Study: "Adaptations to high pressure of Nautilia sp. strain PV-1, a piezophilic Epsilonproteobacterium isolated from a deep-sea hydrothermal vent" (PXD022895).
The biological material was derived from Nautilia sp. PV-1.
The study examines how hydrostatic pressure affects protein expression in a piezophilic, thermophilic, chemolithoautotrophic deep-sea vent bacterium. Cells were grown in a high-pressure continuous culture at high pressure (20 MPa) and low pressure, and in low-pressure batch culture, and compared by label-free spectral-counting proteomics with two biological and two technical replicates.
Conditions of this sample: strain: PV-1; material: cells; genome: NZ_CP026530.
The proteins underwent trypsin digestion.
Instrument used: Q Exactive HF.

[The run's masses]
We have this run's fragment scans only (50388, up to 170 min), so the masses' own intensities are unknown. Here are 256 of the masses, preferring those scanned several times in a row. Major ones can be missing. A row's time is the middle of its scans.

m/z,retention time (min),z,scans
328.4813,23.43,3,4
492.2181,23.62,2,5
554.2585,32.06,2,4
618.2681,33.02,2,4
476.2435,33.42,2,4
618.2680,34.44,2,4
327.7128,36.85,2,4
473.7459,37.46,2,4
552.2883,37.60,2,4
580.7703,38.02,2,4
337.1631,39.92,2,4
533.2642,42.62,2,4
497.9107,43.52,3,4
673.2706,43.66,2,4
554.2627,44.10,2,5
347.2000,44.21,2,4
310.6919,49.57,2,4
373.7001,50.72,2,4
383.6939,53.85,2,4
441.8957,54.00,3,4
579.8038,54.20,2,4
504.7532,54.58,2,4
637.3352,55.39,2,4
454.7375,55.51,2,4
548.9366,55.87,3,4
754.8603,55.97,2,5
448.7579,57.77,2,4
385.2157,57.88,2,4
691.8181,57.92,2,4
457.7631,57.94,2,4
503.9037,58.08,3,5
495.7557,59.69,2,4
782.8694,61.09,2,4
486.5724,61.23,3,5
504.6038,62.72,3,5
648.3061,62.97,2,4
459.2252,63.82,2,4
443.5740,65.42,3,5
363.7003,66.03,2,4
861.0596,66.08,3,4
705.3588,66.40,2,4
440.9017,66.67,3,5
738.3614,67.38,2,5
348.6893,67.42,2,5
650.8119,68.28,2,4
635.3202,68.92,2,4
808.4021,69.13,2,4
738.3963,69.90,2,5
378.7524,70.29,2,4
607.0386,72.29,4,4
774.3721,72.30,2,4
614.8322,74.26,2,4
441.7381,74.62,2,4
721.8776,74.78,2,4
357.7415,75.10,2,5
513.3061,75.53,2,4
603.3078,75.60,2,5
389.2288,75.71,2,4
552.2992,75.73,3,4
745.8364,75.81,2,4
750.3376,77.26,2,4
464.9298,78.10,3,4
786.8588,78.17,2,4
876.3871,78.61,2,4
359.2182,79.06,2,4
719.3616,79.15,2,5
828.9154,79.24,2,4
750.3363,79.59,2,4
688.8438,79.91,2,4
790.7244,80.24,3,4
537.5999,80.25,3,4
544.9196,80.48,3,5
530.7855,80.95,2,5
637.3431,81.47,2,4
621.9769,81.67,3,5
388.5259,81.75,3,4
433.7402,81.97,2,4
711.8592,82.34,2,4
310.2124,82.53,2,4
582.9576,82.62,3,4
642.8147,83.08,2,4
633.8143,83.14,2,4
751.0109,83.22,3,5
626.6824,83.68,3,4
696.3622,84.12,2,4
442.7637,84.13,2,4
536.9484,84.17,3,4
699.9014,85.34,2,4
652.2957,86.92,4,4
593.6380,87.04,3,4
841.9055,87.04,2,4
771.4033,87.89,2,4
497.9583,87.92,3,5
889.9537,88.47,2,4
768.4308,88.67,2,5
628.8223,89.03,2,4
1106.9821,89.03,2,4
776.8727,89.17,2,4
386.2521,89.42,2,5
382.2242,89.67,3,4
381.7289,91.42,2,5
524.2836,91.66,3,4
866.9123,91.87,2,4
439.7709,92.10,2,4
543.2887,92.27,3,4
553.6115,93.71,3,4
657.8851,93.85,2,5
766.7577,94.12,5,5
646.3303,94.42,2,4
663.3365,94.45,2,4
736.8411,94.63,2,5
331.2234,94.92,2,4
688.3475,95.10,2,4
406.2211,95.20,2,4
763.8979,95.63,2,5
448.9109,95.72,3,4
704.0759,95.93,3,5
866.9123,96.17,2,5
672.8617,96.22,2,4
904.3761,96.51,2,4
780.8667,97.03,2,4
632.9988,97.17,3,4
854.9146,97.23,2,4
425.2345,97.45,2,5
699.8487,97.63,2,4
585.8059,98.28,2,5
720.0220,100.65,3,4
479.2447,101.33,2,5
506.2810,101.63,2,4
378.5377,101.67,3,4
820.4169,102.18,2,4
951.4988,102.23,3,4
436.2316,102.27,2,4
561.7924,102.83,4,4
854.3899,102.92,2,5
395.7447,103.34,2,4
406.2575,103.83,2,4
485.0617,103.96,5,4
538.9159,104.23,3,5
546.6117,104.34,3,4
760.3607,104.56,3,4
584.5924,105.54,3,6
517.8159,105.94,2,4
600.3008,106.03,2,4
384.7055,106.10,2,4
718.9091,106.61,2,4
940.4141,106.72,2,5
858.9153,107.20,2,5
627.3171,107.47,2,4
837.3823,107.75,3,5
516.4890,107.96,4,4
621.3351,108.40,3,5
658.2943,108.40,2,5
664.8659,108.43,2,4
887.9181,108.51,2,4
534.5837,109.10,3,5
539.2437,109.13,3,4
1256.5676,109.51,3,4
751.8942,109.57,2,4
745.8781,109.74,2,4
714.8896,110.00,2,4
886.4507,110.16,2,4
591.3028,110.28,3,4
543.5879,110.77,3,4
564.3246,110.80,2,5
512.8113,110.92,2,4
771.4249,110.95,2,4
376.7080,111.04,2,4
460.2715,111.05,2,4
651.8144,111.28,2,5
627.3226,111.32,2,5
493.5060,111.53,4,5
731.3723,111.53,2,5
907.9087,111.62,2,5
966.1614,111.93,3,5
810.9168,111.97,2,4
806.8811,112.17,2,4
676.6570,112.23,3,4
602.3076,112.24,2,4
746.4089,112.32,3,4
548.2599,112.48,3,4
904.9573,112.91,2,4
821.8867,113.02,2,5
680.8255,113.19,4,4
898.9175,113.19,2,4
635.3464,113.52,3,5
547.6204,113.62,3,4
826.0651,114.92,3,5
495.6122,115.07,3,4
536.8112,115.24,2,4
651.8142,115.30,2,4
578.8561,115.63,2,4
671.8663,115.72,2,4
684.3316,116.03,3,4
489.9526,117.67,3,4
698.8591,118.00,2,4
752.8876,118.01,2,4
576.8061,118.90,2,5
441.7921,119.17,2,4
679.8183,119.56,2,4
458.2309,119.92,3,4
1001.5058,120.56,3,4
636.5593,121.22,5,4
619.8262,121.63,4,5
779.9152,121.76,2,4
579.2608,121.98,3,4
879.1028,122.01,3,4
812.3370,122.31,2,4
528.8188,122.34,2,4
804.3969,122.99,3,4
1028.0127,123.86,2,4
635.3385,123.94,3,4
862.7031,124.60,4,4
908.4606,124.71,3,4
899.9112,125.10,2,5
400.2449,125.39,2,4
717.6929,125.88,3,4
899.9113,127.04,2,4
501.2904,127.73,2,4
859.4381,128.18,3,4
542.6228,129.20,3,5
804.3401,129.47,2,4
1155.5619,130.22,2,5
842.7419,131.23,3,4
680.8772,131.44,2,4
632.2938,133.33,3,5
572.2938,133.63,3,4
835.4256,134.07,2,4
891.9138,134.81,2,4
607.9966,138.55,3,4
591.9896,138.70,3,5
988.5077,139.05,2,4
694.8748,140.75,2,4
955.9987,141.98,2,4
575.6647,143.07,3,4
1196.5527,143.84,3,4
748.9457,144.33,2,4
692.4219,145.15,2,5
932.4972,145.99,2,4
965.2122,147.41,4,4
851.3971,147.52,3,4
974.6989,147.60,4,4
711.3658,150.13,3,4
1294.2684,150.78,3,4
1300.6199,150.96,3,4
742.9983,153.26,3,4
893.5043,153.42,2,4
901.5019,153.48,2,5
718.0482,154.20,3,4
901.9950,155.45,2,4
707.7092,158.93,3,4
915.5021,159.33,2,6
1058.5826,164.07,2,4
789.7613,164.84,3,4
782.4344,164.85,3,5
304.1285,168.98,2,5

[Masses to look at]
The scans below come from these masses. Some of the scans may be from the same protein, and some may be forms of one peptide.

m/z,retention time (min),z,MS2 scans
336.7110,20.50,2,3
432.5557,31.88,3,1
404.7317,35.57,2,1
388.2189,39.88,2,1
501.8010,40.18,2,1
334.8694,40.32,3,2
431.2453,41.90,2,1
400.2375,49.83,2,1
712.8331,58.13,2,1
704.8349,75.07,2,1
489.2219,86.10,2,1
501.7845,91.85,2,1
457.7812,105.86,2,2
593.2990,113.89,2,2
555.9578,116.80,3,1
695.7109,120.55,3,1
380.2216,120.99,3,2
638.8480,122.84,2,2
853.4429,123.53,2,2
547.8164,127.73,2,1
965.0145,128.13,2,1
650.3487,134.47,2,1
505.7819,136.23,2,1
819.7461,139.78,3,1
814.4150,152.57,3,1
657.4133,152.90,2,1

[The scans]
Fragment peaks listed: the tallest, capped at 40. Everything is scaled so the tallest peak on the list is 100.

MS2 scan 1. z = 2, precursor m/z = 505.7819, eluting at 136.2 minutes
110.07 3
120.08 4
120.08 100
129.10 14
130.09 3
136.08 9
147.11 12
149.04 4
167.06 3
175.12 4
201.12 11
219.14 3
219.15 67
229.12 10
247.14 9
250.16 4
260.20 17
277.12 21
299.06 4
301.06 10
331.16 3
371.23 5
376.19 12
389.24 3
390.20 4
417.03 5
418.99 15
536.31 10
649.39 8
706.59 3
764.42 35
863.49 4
Plausible peptides:
1. FVDLFELK	firm
Identified fragments: immonium F 120.08 | y1-H2O 129.10 | y1-NH3 130.09 | y1 147.11 | internal DL-CO 201.12 | a2 219.15 | internal DL 229.12 | b2 247.14 | y2 260.20 | internal FE 277.12 | y3-H2O 371.23 | internal DLF 376.19 | y3 389.24 | internal LFE 390.20 | y4 536.31 | y5 649.39 | y6 764.42 | y7 863.49

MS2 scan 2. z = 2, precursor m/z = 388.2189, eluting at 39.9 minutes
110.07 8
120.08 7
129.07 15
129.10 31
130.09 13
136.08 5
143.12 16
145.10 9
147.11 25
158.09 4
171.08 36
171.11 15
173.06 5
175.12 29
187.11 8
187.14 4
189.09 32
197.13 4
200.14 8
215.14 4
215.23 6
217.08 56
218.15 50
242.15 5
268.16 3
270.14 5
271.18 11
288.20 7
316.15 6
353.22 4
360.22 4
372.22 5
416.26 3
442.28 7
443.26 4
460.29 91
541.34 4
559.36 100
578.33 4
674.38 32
Plausible peptides:
1. TDVATIR	firm
Identified fragments: internal VA-CO 143.12 | y1-NH3 158.09 | internal VA 171.11 | y1 175.12 | internal TI-CO 187.14 | a2 189.09 | internal TI-H2O 197.13 | internal TI 215.14 | b2 217.08 | y2-NH3 271.18 | y2 288.20 | b3 316.15 | y3-NH3 372.22 | y4-H2O 442.28 | y4-NH3 443.26 | y4 460.29 | y5-H2O 541.34 | y5 559.36 | y6 674.38

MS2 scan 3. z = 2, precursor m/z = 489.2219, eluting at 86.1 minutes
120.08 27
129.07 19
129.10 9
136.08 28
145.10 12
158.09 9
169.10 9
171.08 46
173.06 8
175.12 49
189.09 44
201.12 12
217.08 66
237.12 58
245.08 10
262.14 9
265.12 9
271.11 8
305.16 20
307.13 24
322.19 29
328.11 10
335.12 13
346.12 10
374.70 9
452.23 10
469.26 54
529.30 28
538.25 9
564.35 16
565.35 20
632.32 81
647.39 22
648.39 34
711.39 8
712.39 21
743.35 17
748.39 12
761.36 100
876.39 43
Plausible peptides:
1. TDEYFFR	firm
Identified fragments: immonium F 120.08 | immonium Y 136.08 | y1-NH3 158.09 | y1 175.12 | a2 189.09 | b2 217.08 | internal DE 245.08 | y2-NH3 305.16 | y2 322.19 | b3-H2O 328.11 | b3 346.12 | y3-NH3 452.23 | y3 469.26 | y4 632.32 | y5-H2O 743.35 | y5 761.36 | y6 876.39

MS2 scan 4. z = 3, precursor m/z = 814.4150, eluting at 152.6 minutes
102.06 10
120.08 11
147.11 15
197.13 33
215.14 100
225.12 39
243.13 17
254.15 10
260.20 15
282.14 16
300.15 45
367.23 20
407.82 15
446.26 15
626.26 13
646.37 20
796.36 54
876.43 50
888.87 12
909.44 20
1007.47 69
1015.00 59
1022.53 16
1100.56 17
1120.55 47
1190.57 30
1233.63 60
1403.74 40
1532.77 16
Plausible peptides:
1. EIGLPDFHEGIIIMDDSLGELK	firm
Identified fragments: a1 102.06 | immonium F 120.08 | y1 147.11 | a2 215.14 | b2-H2O 225.12 | b2 243.13 | y2 260.20 | b3-H2O 282.14 | b3 300.15 | y4 446.26 | internal PDFHE 626.26 | y6 646.37 | y8 876.43 | b8 909.44 | y9 1007.47 | y18²⁺ 1015.00 | y10 1120.55 | b11-H2O 1190.57 | y11 1233.63 | y13 1403.74 | y14 1532.77

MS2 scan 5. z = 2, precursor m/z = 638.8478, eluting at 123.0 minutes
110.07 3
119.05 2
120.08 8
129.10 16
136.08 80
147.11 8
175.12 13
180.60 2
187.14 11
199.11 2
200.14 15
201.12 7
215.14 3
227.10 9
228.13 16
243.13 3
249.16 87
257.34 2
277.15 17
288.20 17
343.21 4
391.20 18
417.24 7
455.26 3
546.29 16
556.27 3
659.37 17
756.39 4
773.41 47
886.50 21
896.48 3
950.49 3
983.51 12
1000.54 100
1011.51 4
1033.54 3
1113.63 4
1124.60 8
Plausible peptides:
1. YINLNIEEIR	firm
Identified fragments: immonium Y 136.08 | y1 175.12 | internal IN-CO 200.14 | internal IE-CO 215.14 | internal IN 228.13 | internal IE 243.13 | a2 249.16 | b2 277.15 | y2 288.20 | b3 391.20 | y3 417.24 | internal INLN 455.26 | y4 546.29 | y5 659.37 | y6-NH3 756.39 | y6 773.41 | y7 886.50 | y8-NH3 983.51 | y8 1000.54 | y9 1113.63

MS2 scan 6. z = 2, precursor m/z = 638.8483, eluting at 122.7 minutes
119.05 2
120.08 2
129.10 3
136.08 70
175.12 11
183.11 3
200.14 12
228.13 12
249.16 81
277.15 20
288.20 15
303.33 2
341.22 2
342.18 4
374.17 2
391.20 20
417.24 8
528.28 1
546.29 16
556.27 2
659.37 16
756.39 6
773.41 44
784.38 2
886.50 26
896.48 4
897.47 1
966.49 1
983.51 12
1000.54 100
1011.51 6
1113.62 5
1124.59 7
Same precursor as scan 5 and at about the same time. Shared peaks include scan 5's y2, y3, y4, y5, y6, y7, y8 and y9.
Plausible peptides:
1. YINLNIEEIR	firm
Identified fragments: immonium Y 136.08 | y1 175.12 | internal IN-CO 200.14 | internal IN 228.13 | a2 249.16 | b2 277.15 | y2 288.20 | internal INL 341.22 | internal NLN 342.18 | b3-NH3 374.17 | b3 391.20 | y3 417.24 | y4-H2O 528.28 | y4 546.29 | y5 659.37 | y6-NH3 756.39 | y6 773.41 | y7 886.50 | y8-NH3 983.51 | y8 1000.54 | y9 1113.62

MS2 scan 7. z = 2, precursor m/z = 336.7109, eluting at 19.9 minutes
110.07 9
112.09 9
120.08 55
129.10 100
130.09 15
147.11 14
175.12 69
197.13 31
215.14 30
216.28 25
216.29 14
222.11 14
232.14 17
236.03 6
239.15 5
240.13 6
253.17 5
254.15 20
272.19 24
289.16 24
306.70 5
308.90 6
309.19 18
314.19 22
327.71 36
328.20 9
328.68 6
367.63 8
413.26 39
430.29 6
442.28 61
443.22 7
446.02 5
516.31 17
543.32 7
Plausible peptides: unidentified

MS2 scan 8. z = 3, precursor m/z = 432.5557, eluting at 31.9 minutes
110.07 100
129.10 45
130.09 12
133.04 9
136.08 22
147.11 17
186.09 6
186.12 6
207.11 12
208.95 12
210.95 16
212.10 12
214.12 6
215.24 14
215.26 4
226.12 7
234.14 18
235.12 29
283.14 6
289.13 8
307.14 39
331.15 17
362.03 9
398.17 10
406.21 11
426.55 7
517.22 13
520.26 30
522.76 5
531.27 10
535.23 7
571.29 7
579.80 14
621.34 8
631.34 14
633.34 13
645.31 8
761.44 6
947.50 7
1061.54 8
Plausible peptides:
1. HPNADKLNVC(+57.02)K	firm
Identified fragments: immonium H 110.07 | y1-H2O 129.10 | y1-NH3 130.09 | immonium C(cam) 133.04 | y1 147.11 | internal NA 186.09 | internal NV-CO 186.12 | internal PN 212.10 | internal NV 214.12 | b2 235.12 | internal PNA 283.14 | y2-H2O 289.13 | y2 307.14 | b3-H2O 331.15 | internal PNAD 398.17 | y3 406.21 | p-H2O³⁺ 426.55 | b5-H2O 517.22 | y4 520.26 | y9-NH3²⁺ 522.76 | y9²⁺ 531.27 | b5 535.23 | y10-NH3²⁺ 571.29 | y10²⁺ 579.80 | y5 633.34 | b6-H2O 645.31 | y6 761.44 | y8 947.50 | y9 1061.54

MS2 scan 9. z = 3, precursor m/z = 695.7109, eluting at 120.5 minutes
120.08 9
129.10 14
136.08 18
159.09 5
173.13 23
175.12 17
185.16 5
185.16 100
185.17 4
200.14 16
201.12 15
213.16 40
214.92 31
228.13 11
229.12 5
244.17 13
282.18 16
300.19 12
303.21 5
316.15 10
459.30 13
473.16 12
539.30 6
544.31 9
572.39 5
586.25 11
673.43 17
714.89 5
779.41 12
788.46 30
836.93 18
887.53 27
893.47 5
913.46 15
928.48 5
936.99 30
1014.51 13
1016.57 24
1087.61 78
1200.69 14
Plausible peptides:
1. VLSIDENNIAEVDTLGVKR	firm
Identified fragments: internal LS-CO 173.13 | y1 175.12 | a2 185.16 | internal NI-CO 200.14 | internal LS 201.12 | b2 213.16 | internal NI 228.13 | internal ID 229.12 | b3-H2O 282.18 | b3 300.19 | y2 303.21 | internal SID 316.15 | y4 459.30 | internal DENN 473.16 | y10²⁺ 544.31 | y5 572.39 | y6 673.43 | y13²⁺ 714.89 | y14²⁺ 779.41 | y7 788.46 | y15²⁺ 836.93 | y8 887.53 | y16²⁺ 893.47 | y17-NH3²⁺ 928.48 | y17²⁺ 936.99 | y9 1016.57 | y10 1087.61 | y11 1200.69

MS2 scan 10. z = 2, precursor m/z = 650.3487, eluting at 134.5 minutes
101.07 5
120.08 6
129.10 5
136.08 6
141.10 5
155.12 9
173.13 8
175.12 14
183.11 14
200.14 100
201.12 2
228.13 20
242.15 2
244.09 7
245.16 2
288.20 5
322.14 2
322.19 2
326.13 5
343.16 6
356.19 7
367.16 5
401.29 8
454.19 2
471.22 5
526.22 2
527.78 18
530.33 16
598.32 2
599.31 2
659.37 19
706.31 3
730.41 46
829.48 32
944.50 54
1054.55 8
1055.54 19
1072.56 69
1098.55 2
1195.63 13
Plausible peptides:
1. NIQDVAEEILR	firm
Identified fragments: immonium Q 101.07 | y1 175.12 | a2 200.14 | b2 228.13 | internal IQ 242.15 | internal QD 244.09 | y2 288.20 | internal QDV 343.16 | b3 356.19 | y3 401.29 | b4-NH3 454.19 | b4 471.22 | y9-H2O²⁺ 527.78 | y4 530.33 | y5 659.37 | y6 730.41 | y7 829.48 | y8 944.50 | y9-H2O 1054.55 | y9-NH3 1055.54 | y9 1072.56

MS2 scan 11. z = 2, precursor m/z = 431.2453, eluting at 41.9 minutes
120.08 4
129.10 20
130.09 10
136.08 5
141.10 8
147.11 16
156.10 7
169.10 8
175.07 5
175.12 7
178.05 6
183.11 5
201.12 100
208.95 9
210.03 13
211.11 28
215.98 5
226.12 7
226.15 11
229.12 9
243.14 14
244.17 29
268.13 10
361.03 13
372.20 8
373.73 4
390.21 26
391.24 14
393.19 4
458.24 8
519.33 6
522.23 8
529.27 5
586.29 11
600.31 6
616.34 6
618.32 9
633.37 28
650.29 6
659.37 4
Plausible peptides:
1. DINKFPK	firm
Identified fragments: immonium F 120.08 | y1-H2O 129.10 | y1-NH3 130.09 | y1 147.11 | a2 201.12 | b2-H2O 211.11 | y2-H2O 226.15 | b2 229.12 | internal NK 243.14 | y2 244.17 | y6²⁺ 373.73 | internal NKF 390.21 | y3 391.24 | y4 519.33 | b5-H2O 600.31 | y5-NH3 616.34 | b5 618.32 | y5 633.37

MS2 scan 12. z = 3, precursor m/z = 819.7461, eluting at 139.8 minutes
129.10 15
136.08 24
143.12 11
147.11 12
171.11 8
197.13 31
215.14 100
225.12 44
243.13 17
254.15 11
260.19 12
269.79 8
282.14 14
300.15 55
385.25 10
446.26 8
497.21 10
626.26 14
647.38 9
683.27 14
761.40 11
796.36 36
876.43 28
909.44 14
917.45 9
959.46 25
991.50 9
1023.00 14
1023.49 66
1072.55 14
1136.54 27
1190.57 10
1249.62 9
Against scan 4, the neutral mass is about 15.99 Da heavier. Shared peaks include scan 4's b2, b3, b8, y1, y2, y4 and y8. Moved by the same mass, divided by the ion's charge: scan 4's y10 to 1136.54, y11 to 1249.62, y18²⁺ to 1023.00.
Plausible peptides:
1. EIGLPDFHEGIIIM(+15.99)DDSLGELK	firm
Identified fragments: y1-H2O 129.10 | internal IG-CO 143.12 | y1 147.11 | internal IG 171.11 | a2 215.14 | b2-H2O 225.12 | b2 243.13 | y2 260.19 | b3-H2O 282.14 | b3 300.15 | y4 446.26 | internal PDFH 497.21 | internal PDFHE 626.26 | internal PDFHEG 683.27 | y7 761.40 | y8 876.43 | b8 909.44 | y9-CH4SO 959.46 | y18²⁺ 1023.00 | y10-CH4SO 1072.55 | y10 1136.54 | b11-H2O 1190.57 | y11 1249.62

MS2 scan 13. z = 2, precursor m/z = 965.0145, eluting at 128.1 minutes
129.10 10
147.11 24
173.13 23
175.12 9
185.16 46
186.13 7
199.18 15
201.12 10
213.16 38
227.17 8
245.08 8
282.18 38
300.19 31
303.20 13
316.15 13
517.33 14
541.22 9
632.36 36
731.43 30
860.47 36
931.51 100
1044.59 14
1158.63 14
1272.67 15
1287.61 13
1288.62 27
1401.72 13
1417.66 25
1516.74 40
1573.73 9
Compared with scan 9, this peptide measures about 156.10 Da lighter. The peaks in common include that scan's b2 and b3. Shifted by that mass: that scan's y2 to 147.11 (y1 here), y4 to 303.20 (y3 here), y6 to 517.33 (y5 here), y7 to 632.36 (y6 here), y8 to 731.43 (y7 here).
Plausible peptides:
1. VLSIDENNIAEVDTLGVK	firm
Identified fragments: y1-H2O 129.10 | y1 147.11 | internal LS-CO 173.13 | a2 185.16 | internal LS 201.12 | b2 213.16 | internal DE 245.08 | b3-H2O 282.18 | b3 300.19 | y3 303.20 | internal SID 316.15 | y5 517.33 | y6 632.36 | y7 731.43 | y8 860.47 | y9 931.51 | y10 1044.59 | y11 1158.63 | y12 1272.67 | y13 1401.72 | y14 1516.74

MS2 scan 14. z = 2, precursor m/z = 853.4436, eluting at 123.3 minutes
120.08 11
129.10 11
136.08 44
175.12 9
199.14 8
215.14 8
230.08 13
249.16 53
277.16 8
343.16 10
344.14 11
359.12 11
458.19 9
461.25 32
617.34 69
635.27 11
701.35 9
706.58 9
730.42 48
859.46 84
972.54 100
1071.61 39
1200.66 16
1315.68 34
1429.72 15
Plausible peptides:
1. YLNDEVIELGVTANR	firm
Identified fragments: immonium Y 136.08 | y1 175.12 | internal ND 230.08 | a2 249.16 | b2 277.16 | internal LND 343.16 | internal DEV 344.14 | internal NDE 359.12 | internal NDEV 458.19 | y4 461.25 | y6 617.34 | b5 635.27 | y7 730.42 | y8 859.46 | y9 972.54 | y10 1071.61 | y11 1200.66 | y12 1315.68 | y13 1429.72

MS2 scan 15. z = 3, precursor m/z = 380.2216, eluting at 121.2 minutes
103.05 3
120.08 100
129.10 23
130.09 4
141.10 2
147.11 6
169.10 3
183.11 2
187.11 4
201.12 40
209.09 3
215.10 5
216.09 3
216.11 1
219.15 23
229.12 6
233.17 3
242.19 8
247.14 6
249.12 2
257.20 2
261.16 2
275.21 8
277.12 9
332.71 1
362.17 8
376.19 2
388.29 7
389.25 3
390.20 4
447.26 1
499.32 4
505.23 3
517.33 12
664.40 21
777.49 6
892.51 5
Compared with scan 1, this peptide measures about 128.09 Da heavier. Shared peaks include that scan's b2 and y1. Shifted by that mass: scan 1's y2 to 388.29 (y3 here), y3 to 517.33 (y4 here), y4 to 664.40 (y5 here), y5 to 777.49 (y6 here), y6 to 892.51 (y7 here).
Plausible peptides:
1. FVDLFELKK	firm
Identified fragments: immonium F 120.08 | y1-H2O 129.10 | y1-NH3 130.09 | y1 147.11 | internal VD-CO 187.11 | internal DL-CO 201.12 | internal VD 215.10 | a2 219.15 | internal DL 229.12 | internal LF-CO 233.17 | internal LK 242.19 | b2 247.14 | internal FE-CO 249.12 | y2-H2O 257.20 | internal LF 261.16 | y2 275.21 | internal FE 277.12 | y5²⁺ 332.71 | b3 362.17 | internal DLF 376.19 | y3 388.29 | y6²⁺ 389.25 | internal LFE 390.20 | y4-H2O 499.32 | internal DLFE 505.23 | y4 517.33 | y5 664.40 | y6 777.49 | y7 892.51

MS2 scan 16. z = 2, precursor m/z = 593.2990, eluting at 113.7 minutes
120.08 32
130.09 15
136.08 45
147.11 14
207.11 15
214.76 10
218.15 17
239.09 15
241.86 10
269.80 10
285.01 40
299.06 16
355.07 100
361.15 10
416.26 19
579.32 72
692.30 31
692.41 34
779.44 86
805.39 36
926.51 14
Plausible peptides:
1. GDSFSIYGIAR	firm
Identified fragments: immonium F 120.08 | immonium Y 136.08 | y4 416.26 | y5 579.32 | y6 692.41 | y7 779.44 | y8 926.51

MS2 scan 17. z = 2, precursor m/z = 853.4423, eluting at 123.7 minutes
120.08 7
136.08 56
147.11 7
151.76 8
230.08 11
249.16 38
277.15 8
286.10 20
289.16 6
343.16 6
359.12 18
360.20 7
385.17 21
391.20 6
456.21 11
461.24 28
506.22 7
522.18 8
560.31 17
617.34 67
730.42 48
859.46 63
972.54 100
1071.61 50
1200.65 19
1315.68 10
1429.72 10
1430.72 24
Same precursor as scan 14 and at about the same time. The peaks in common include that scan's y6, y7, y8, y9, y10, y11, y12 and y13.
Plausible peptides:
1. YLNDEVIELGVTANR	firm
Identified fragments: immonium Y 136.08 | internal ND 230.08 | a2 249.16 | b2 277.15 | y2 289.16 | internal LND 343.16 | internal NDE 359.12 | y3 360.20 | b3 391.20 | y4 461.24 | b4 506.22 | y5 560.31 | y6 617.34 | y7 730.42 | y8 859.46 | y9 972.54 | y10 1071.61 | y11 1200.65 | y12 1315.68 | y13 1429.72

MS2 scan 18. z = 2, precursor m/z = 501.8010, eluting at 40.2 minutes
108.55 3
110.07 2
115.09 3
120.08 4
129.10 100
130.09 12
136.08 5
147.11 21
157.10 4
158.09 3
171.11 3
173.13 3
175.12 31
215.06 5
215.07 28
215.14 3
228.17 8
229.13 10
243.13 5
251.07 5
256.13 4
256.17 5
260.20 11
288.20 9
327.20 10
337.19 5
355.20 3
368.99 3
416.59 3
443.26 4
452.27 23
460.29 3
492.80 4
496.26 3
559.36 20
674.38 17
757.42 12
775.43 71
Against scan 2, this peptide measures about 227.16 Da heavier. Recurring here: scan 2's y1, y2, y4, y5 and y6.
Plausible peptides:
1. VKTDVATIR	firm
Identified fragments: y1-NH3 158.09 | internal VA 171.11 | y1 175.12 | internal TI 215.14 | b2 228.17 | y2 288.20 | y4-NH3 443.26 | y8²⁺ 452.27 | y4 460.29 | p-H2O²⁺ 492.80 | y5 559.36 | y6 674.38 | y7-H2O 757.42 | y7 775.43

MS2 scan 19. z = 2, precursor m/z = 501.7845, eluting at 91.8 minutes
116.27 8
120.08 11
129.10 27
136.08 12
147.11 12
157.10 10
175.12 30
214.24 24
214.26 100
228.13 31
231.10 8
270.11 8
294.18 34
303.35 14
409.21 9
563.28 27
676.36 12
Plausible peptides:
1. VGAVLPGDFK	firm
Identified fragments: immonium F 120.08 | a2 129.10 | y1 147.11 | b2 157.10 | b3 228.13 | internal PGD 270.11 | y2 294.18 | y3 409.21 | y5 563.28 | y6 676.36

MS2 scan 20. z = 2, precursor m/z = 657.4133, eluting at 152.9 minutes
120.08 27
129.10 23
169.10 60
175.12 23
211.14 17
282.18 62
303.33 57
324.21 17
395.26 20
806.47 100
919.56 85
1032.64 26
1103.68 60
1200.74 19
Plausible peptides:
1. IPAILYIELLR	firm
Identified fragments: internal PA 169.10 | y1 175.12 | b2 211.14 | b3 282.18 | b4 395.26 | y6 806.47 | y7 919.56 | y8 1032.64 | y9 1103.68 | y10 1200.74

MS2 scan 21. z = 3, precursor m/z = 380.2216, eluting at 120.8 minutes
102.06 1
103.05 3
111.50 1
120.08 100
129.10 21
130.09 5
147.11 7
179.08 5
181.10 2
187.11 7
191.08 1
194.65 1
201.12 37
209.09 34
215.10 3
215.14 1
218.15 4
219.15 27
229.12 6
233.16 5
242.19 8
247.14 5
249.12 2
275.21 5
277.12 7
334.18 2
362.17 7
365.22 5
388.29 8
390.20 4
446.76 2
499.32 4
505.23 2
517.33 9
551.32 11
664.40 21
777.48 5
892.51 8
The same precursor as scan 15 and at about the same time. Shared peaks include scan 15's b3, y1, y2, y3, y4, y5, y6 and y7.
Plausible peptides:
1. FVDLFELKK	firm
Identified fragments: immonium E 102.06 | immonium F 120.08 | y1-H2O 129.10 | y1-NH3 130.09 | y1 147.11 | internal VD-CO 187.11 | y3²⁺ 194.65 | internal DL-CO 201.12 | internal VD 215.10 | a2 219.15 | internal DL 229.12 | internal LK 242.19 | b2 247.14 | internal FE-CO 249.12 | y2 275.21 | internal FE 277.12 | a3 334.18 | b3 362.17 | y3 388.29 | internal LFE 390.20 | y7²⁺ 446.76 | y4-H2O 499.32 | internal DLFE 505.23 | y4 517.33 | y5 664.40 | y6 777.48 | y7 892.51

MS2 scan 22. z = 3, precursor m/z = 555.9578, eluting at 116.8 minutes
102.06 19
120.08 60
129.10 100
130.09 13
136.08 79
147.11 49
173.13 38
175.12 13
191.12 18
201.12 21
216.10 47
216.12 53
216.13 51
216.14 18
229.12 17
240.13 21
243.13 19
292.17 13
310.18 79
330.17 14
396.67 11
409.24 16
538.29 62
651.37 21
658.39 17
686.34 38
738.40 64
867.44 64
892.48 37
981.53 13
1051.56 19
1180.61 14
Plausible peptides:
1. IDEKEALESIEVYK	firm
Identified fragments: immonium E 102.06 | y1-H2O 129.10 | y1-NH3 130.09 | immonium Y 136.08 | y1 147.11 | a2 201.12 | b2 229.12 | internal LE 243.13 | y2-H2O 292.17 | y2 310.18 | a3 330.17 | y3 409.24 | y4 538.29 | y5 651.37 | b6 686.34 | y6 738.40 | y7 867.44 | y9 1051.56 | y10 1180.61

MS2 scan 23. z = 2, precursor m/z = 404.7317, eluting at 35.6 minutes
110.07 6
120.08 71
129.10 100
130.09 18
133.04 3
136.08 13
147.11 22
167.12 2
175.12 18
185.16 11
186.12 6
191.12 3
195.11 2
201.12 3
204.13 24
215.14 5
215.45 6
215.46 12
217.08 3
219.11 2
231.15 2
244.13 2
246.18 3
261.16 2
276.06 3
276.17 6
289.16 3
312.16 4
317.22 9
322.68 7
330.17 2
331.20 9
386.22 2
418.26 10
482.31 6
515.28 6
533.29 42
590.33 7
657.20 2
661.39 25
Plausible peptides:
1. FKDTLGK	firm
Identified fragments: immonium F 120.08 | y1-H2O 129.10 | y1-NH3 130.09 | y1 147.11 | y2-H2O 186.12 | y4-NH3²⁺ 201.12 | y2 204.13 | internal TL 215.14 | internal DT 217.08 | internal KD 244.13 | b2 276.17 | internal DTL-H2O 312.16 | y3 317.22 | y6-NH3²⁺ 322.68 | internal DTL 330.17 | y6²⁺ 331.20 | y4 418.26 | y5-H2O 515.28 | y5 533.29 | y6 661.39

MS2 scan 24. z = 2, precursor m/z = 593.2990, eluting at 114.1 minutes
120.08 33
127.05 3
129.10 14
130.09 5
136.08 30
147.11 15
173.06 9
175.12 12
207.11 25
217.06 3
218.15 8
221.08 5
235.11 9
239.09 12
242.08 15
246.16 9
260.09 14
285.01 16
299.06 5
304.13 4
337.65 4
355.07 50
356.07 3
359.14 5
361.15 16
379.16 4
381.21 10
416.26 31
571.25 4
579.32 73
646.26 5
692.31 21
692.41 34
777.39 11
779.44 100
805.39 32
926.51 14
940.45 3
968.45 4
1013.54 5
The same precursor as scan 16 and at about the same time. The peaks in common include scan 16's y4, y5, y6, y7 and y8.
Plausible peptides:
1. GDSFSIYGIAR	firm
Identified fragments: immonium F 120.08 | immonium Y 136.08 | b2 173.06 | y1 175.12 | internal SF-CO 207.11 | internal SF 235.11 | b3-H2O 242.08 | y2 246.16 | b3 260.09 | y4 416.26 | y5 579.32 | y6 692.41 | y7 779.44 | y8 926.51 | y9 1013.54

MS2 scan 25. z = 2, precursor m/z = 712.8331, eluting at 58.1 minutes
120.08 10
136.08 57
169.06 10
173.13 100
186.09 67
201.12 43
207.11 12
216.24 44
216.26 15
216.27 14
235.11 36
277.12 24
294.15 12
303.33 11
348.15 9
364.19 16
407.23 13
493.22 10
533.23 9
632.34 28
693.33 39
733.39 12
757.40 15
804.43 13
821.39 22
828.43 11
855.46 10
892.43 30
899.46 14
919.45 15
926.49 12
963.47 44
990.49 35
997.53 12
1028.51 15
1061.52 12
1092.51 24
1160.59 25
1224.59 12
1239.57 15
Plausible peptides:
1. GQFEAAQSLGM(+15.99)NR	firm
Identified fragments: immonium F 120.08 | b2-NH3 169.06 | b2 186.09 | internal FEA 348.15 | y4 493.22 | b5 533.23 | y6 693.33 | y7-CH4SO 757.40 | y7 821.39 | y8-CH4SO 828.43 | y8 892.43 | y9-CH4SO 899.46 | y9 963.47 | y10-CH4SO 1028.51 | y10 1092.51 | y11 1239.57
Probably co-isolated: TVYAADATGPAIM(+15.99)K (2+), giving b2 201.12 | y2 294.15 | b3 364.19 | y3 407.23 | y6 632.34 | y7 733.39 | y8 804.43 | y9 919.45 | y10 990.49 | y11 1061.52 | y12 1224.59

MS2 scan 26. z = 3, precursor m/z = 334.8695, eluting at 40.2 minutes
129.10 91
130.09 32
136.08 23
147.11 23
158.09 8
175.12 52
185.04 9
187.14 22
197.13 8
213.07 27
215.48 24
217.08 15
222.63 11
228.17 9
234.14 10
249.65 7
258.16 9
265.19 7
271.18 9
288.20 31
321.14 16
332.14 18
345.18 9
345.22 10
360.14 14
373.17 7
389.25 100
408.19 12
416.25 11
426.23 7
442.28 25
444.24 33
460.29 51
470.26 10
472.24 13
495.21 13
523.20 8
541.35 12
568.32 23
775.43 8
The same neutral mass as scan 18, in a different charge state and at about the same time. Recurring here: that scan's b2, y1, y2, y4 and y7.
Plausible peptides:
1. VKTDVATIR	firm
Identified fragments: y1-NH3 158.09 | y1 175.12 | internal TD 217.08 | b4²⁺ 222.63 | b2 228.17 | y2-NH3 271.18 | y2 288.20 | internal KTD 345.18 | y3 389.25 | a4 416.25 | b4-H2O 426.23 | y4-H2O 442.28 | b4 444.24 | y4 460.29 | y5-H2O 541.35 | y7 775.43

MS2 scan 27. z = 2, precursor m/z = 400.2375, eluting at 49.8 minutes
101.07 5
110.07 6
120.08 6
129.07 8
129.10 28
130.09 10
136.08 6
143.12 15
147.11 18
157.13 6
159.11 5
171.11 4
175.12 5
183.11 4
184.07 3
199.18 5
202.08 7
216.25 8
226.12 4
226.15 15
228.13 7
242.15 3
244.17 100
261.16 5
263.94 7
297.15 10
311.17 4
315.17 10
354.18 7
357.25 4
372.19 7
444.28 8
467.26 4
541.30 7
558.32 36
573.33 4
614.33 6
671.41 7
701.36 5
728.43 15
Plausible peptides:
1. AGINSIPK	firm
Identified fragments: a2 101.07 | b2 129.07 | y1-H2O 129.10 | y1-NH3 130.09 | internal GI-CO 143.12 | y1 147.11 | internal GI 171.11 | internal NS-H2O 184.07 | internal NS 202.08 | y2-H2O 226.15 | internal IN 228.13 | b3 242.15 | y2 244.17 | internal INS-H2O 297.15 | internal INS 315.17 | y3 357.25 | internal GINS 372.19 | y4 444.28 | y5-NH3 541.30 | y5 558.32 | y6 671.41 | y7 728.43

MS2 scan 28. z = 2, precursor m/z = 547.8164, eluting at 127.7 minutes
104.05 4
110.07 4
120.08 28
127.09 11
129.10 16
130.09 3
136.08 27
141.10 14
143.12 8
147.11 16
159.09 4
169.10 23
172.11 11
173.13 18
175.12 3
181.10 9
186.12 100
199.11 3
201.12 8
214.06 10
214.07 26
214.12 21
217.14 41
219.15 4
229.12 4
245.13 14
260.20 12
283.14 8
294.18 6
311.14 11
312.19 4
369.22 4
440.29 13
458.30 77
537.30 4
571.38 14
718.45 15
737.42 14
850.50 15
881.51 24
Plausible peptides:
1. NVYFIPTLK	good
Identified fragments: immonium F 120.08 | y1-H2O 129.10 | y1-NH3 130.09 | immonium Y 136.08 | y1 147.11 | internal PT-H2O 181.10 | a2 186.12 | internal PT 199.11 | b2 214.12 | y2 260.20 | internal YF-CO 283.14 | internal IPT-H2O 294.18 | internal YF 311.14 | internal IPT 312.19 | y4-H2O 440.29 | y4 458.30 | y5 571.38 | y6 718.45 | y7 881.51

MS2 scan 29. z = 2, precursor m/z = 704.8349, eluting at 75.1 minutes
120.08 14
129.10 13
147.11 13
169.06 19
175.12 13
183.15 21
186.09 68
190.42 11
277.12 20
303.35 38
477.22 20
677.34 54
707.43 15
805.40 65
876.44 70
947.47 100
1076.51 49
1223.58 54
Relative to scan 25, this peptide measures about 16.00 Da lighter. The peaks in common include that scan's b2. Moved by the same mass: scan 25's y4 to 477.22, y6 to 677.34, y7 to 805.40, y8 to 876.44, y9 to 947.47.
Plausible peptides:
1. GQFEAAQSLGMNR	firm
Identified fragments: immonium F 120.08 | b2-NH3 169.06 | y1 175.12 | b2 186.09 | internal FE 277.12 | y4 477.22 | y6 677.34 | y7 805.40 | y8 876.44 | y9 947.47 | y10 1076.51 | y11 1223.58

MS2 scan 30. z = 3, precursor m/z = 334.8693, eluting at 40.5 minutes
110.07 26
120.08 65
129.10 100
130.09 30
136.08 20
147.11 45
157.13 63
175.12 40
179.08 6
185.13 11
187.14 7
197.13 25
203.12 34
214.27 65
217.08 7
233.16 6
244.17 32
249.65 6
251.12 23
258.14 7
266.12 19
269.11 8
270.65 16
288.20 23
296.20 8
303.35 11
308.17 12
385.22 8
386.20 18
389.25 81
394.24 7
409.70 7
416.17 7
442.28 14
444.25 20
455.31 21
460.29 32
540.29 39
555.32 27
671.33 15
The same precursor as scan 26 and at about the same time. Recurring here: that scan's b4, y1, y2, y3 and y4.
Plausible peptides:
1. VKTDVATIR	firm
Identified fragments: y1 175.12 | y2 288.20 | y3 389.25 | y4-H2O 442.28 | b4 444.25 | y4 460.29

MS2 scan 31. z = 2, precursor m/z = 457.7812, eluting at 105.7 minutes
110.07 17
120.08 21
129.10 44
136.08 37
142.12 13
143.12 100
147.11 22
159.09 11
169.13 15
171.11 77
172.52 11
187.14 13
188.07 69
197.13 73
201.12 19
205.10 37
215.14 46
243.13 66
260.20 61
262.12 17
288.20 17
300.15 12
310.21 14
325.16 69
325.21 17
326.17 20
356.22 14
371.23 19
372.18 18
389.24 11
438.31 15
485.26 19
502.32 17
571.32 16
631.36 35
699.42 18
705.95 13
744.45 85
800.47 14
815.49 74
Plausible peptides:
1. VAIELELK	firm
Identified fragments: y1-H2O 129.10 | a2 143.12 | y1 147.11 | b2 171.11 | y2 260.20 | internal IEL 356.22 | y3-H2O 371.23 | internal ELE 372.18 | y3 389.24 | internal IELE 485.26 | y4 502.32 | y5 631.36 | y6 744.45 | y7 815.49

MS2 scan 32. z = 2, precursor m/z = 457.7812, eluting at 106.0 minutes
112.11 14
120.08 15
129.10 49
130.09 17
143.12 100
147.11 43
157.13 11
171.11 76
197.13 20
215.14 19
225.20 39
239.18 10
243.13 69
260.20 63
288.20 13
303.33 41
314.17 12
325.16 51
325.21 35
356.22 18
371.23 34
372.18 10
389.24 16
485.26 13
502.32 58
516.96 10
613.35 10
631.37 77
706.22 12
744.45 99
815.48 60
Same precursor as scan 31 and at about the same time. Recurring here: scan 31's b2, y1, y2, y3, y4, y5, y6 and y7.
Plausible peptides:
1. VAIELELK	firm
Identified fragments: y1-H2O 129.10 | y1-NH3 130.09 | a2 143.12 | y1 147.11 | b2 171.11 | internal IE-CO 215.14 | internal IE 243.13 | y2 260.20 | internal AIE 314.17 | internal IEL 356.22 | y3-H2O 371.23 | internal ELE 372.18 | y3 389.24 | internal IELE 485.26 | y4 502.32 | y5-H2O 613.35 | y5 631.37 | y6 744.45 | y7 815.48

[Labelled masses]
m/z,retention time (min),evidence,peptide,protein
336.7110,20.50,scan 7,no label,-
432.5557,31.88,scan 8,HPNADKLNVC(+57.02)K,pheT
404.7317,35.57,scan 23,FKDTLGK,Chaperone ClpB (B9L8V7)
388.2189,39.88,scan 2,TDVATIR,N-terminal methylation (B9LA70)
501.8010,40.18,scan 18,VKTDVATIR,N-terminal methylation (B9LA70)
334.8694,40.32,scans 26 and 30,VKTDVATIR,N-terminal methylation (B9LA70)
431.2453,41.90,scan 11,DINKFPK,pheT
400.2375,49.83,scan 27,AGINSIPK,Glutamate/aspartate import permease protein GltK (B9L8P4)
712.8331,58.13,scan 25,GQFEAAQSLGM(+15.99)NR,a variant or close relative of Glutamate/aspartate import permease protein GltK (B9L8P4)
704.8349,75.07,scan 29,GQFEAAQSLGMNR,a variant or close relative of Glutamate/aspartate import permease protein GltK (B9L8P4)
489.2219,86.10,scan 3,TDEYFFR,pheT
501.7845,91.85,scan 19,VGAVLPGDFK,pheT
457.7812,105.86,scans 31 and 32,VAIELELK,Chaperone ClpB (B9L8V7)
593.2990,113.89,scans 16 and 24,GDSFSIYGIAR,pheT
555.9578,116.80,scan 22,IDEKEALESIEVYK,hypC
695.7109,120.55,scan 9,VLSIDENNIAEVDTLGVKR,hypC
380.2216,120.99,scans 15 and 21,FVDLFELKK,Chaperone ClpB (B9L8V7)
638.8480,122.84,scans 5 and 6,YINLNIEEIR,pheT
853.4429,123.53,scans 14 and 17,YLNDEVIELGVTANR,pheT
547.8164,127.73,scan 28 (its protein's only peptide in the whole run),NVYFIPTLK,cmoB (rests on one peptide)
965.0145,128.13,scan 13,VLSIDENNIAEVDTLGVK,hypC
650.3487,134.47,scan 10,NIQDVAEEILR,pheT
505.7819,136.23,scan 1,FVDLFELK,Chaperone ClpB (B9L8V7)
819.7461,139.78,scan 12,EIGLPDFHEGIIIM(+15.99)DDSLGELK,pheT
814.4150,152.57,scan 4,EIGLPDFHEGIIIMDDSLGELK,pheT
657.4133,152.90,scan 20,IPAILYIELLR,Glutamate/aspartate import permease protein GltK (B9L8P4)

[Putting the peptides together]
- Scans 1, 15, 21, 23, 31 and 32: 4 peptides of Chaperone ClpB (NAMH_0653, B9L8V7, Nautilia profundicola). These scans cover residues 60-67 and 122-137 of its 160 residues.
- Scans 2, 18, 26 and 30: 2 peptides of N-terminal methylation (NAMH_1132, B9LA70, Nautilia profundicola). These scans cover residues 40-48 of its 140 residues.
- Scans 3, 4, 5, 6, 8, 10, 11, 12, 14, 16, 17, 19 and 24: 9 peptides of Phenylalanine--tRNA ligase beta subunit (pheT, B9L9K3, Nautilia profundicola). These scans cover residues 56-66, 94-103, 123-144, 152-177, 327-333, 372-381, 425-435 and 660-666 of its 749 residues.
- Scans 9, 13 and 22: 3 peptides of Hydrogenase assembly chaperone HypC/HupF (hypC, B9L933, Nautilia profundicola). These scans cover residues 9-27 and 55-68 of its 104 residues.
- Scans 20, 25, 27 and 29: 3 peptides of Glutamate/aspartate import permease protein GltK (NAMH_0586, B9L8P4, Nautilia profundicola) or of its close relatives.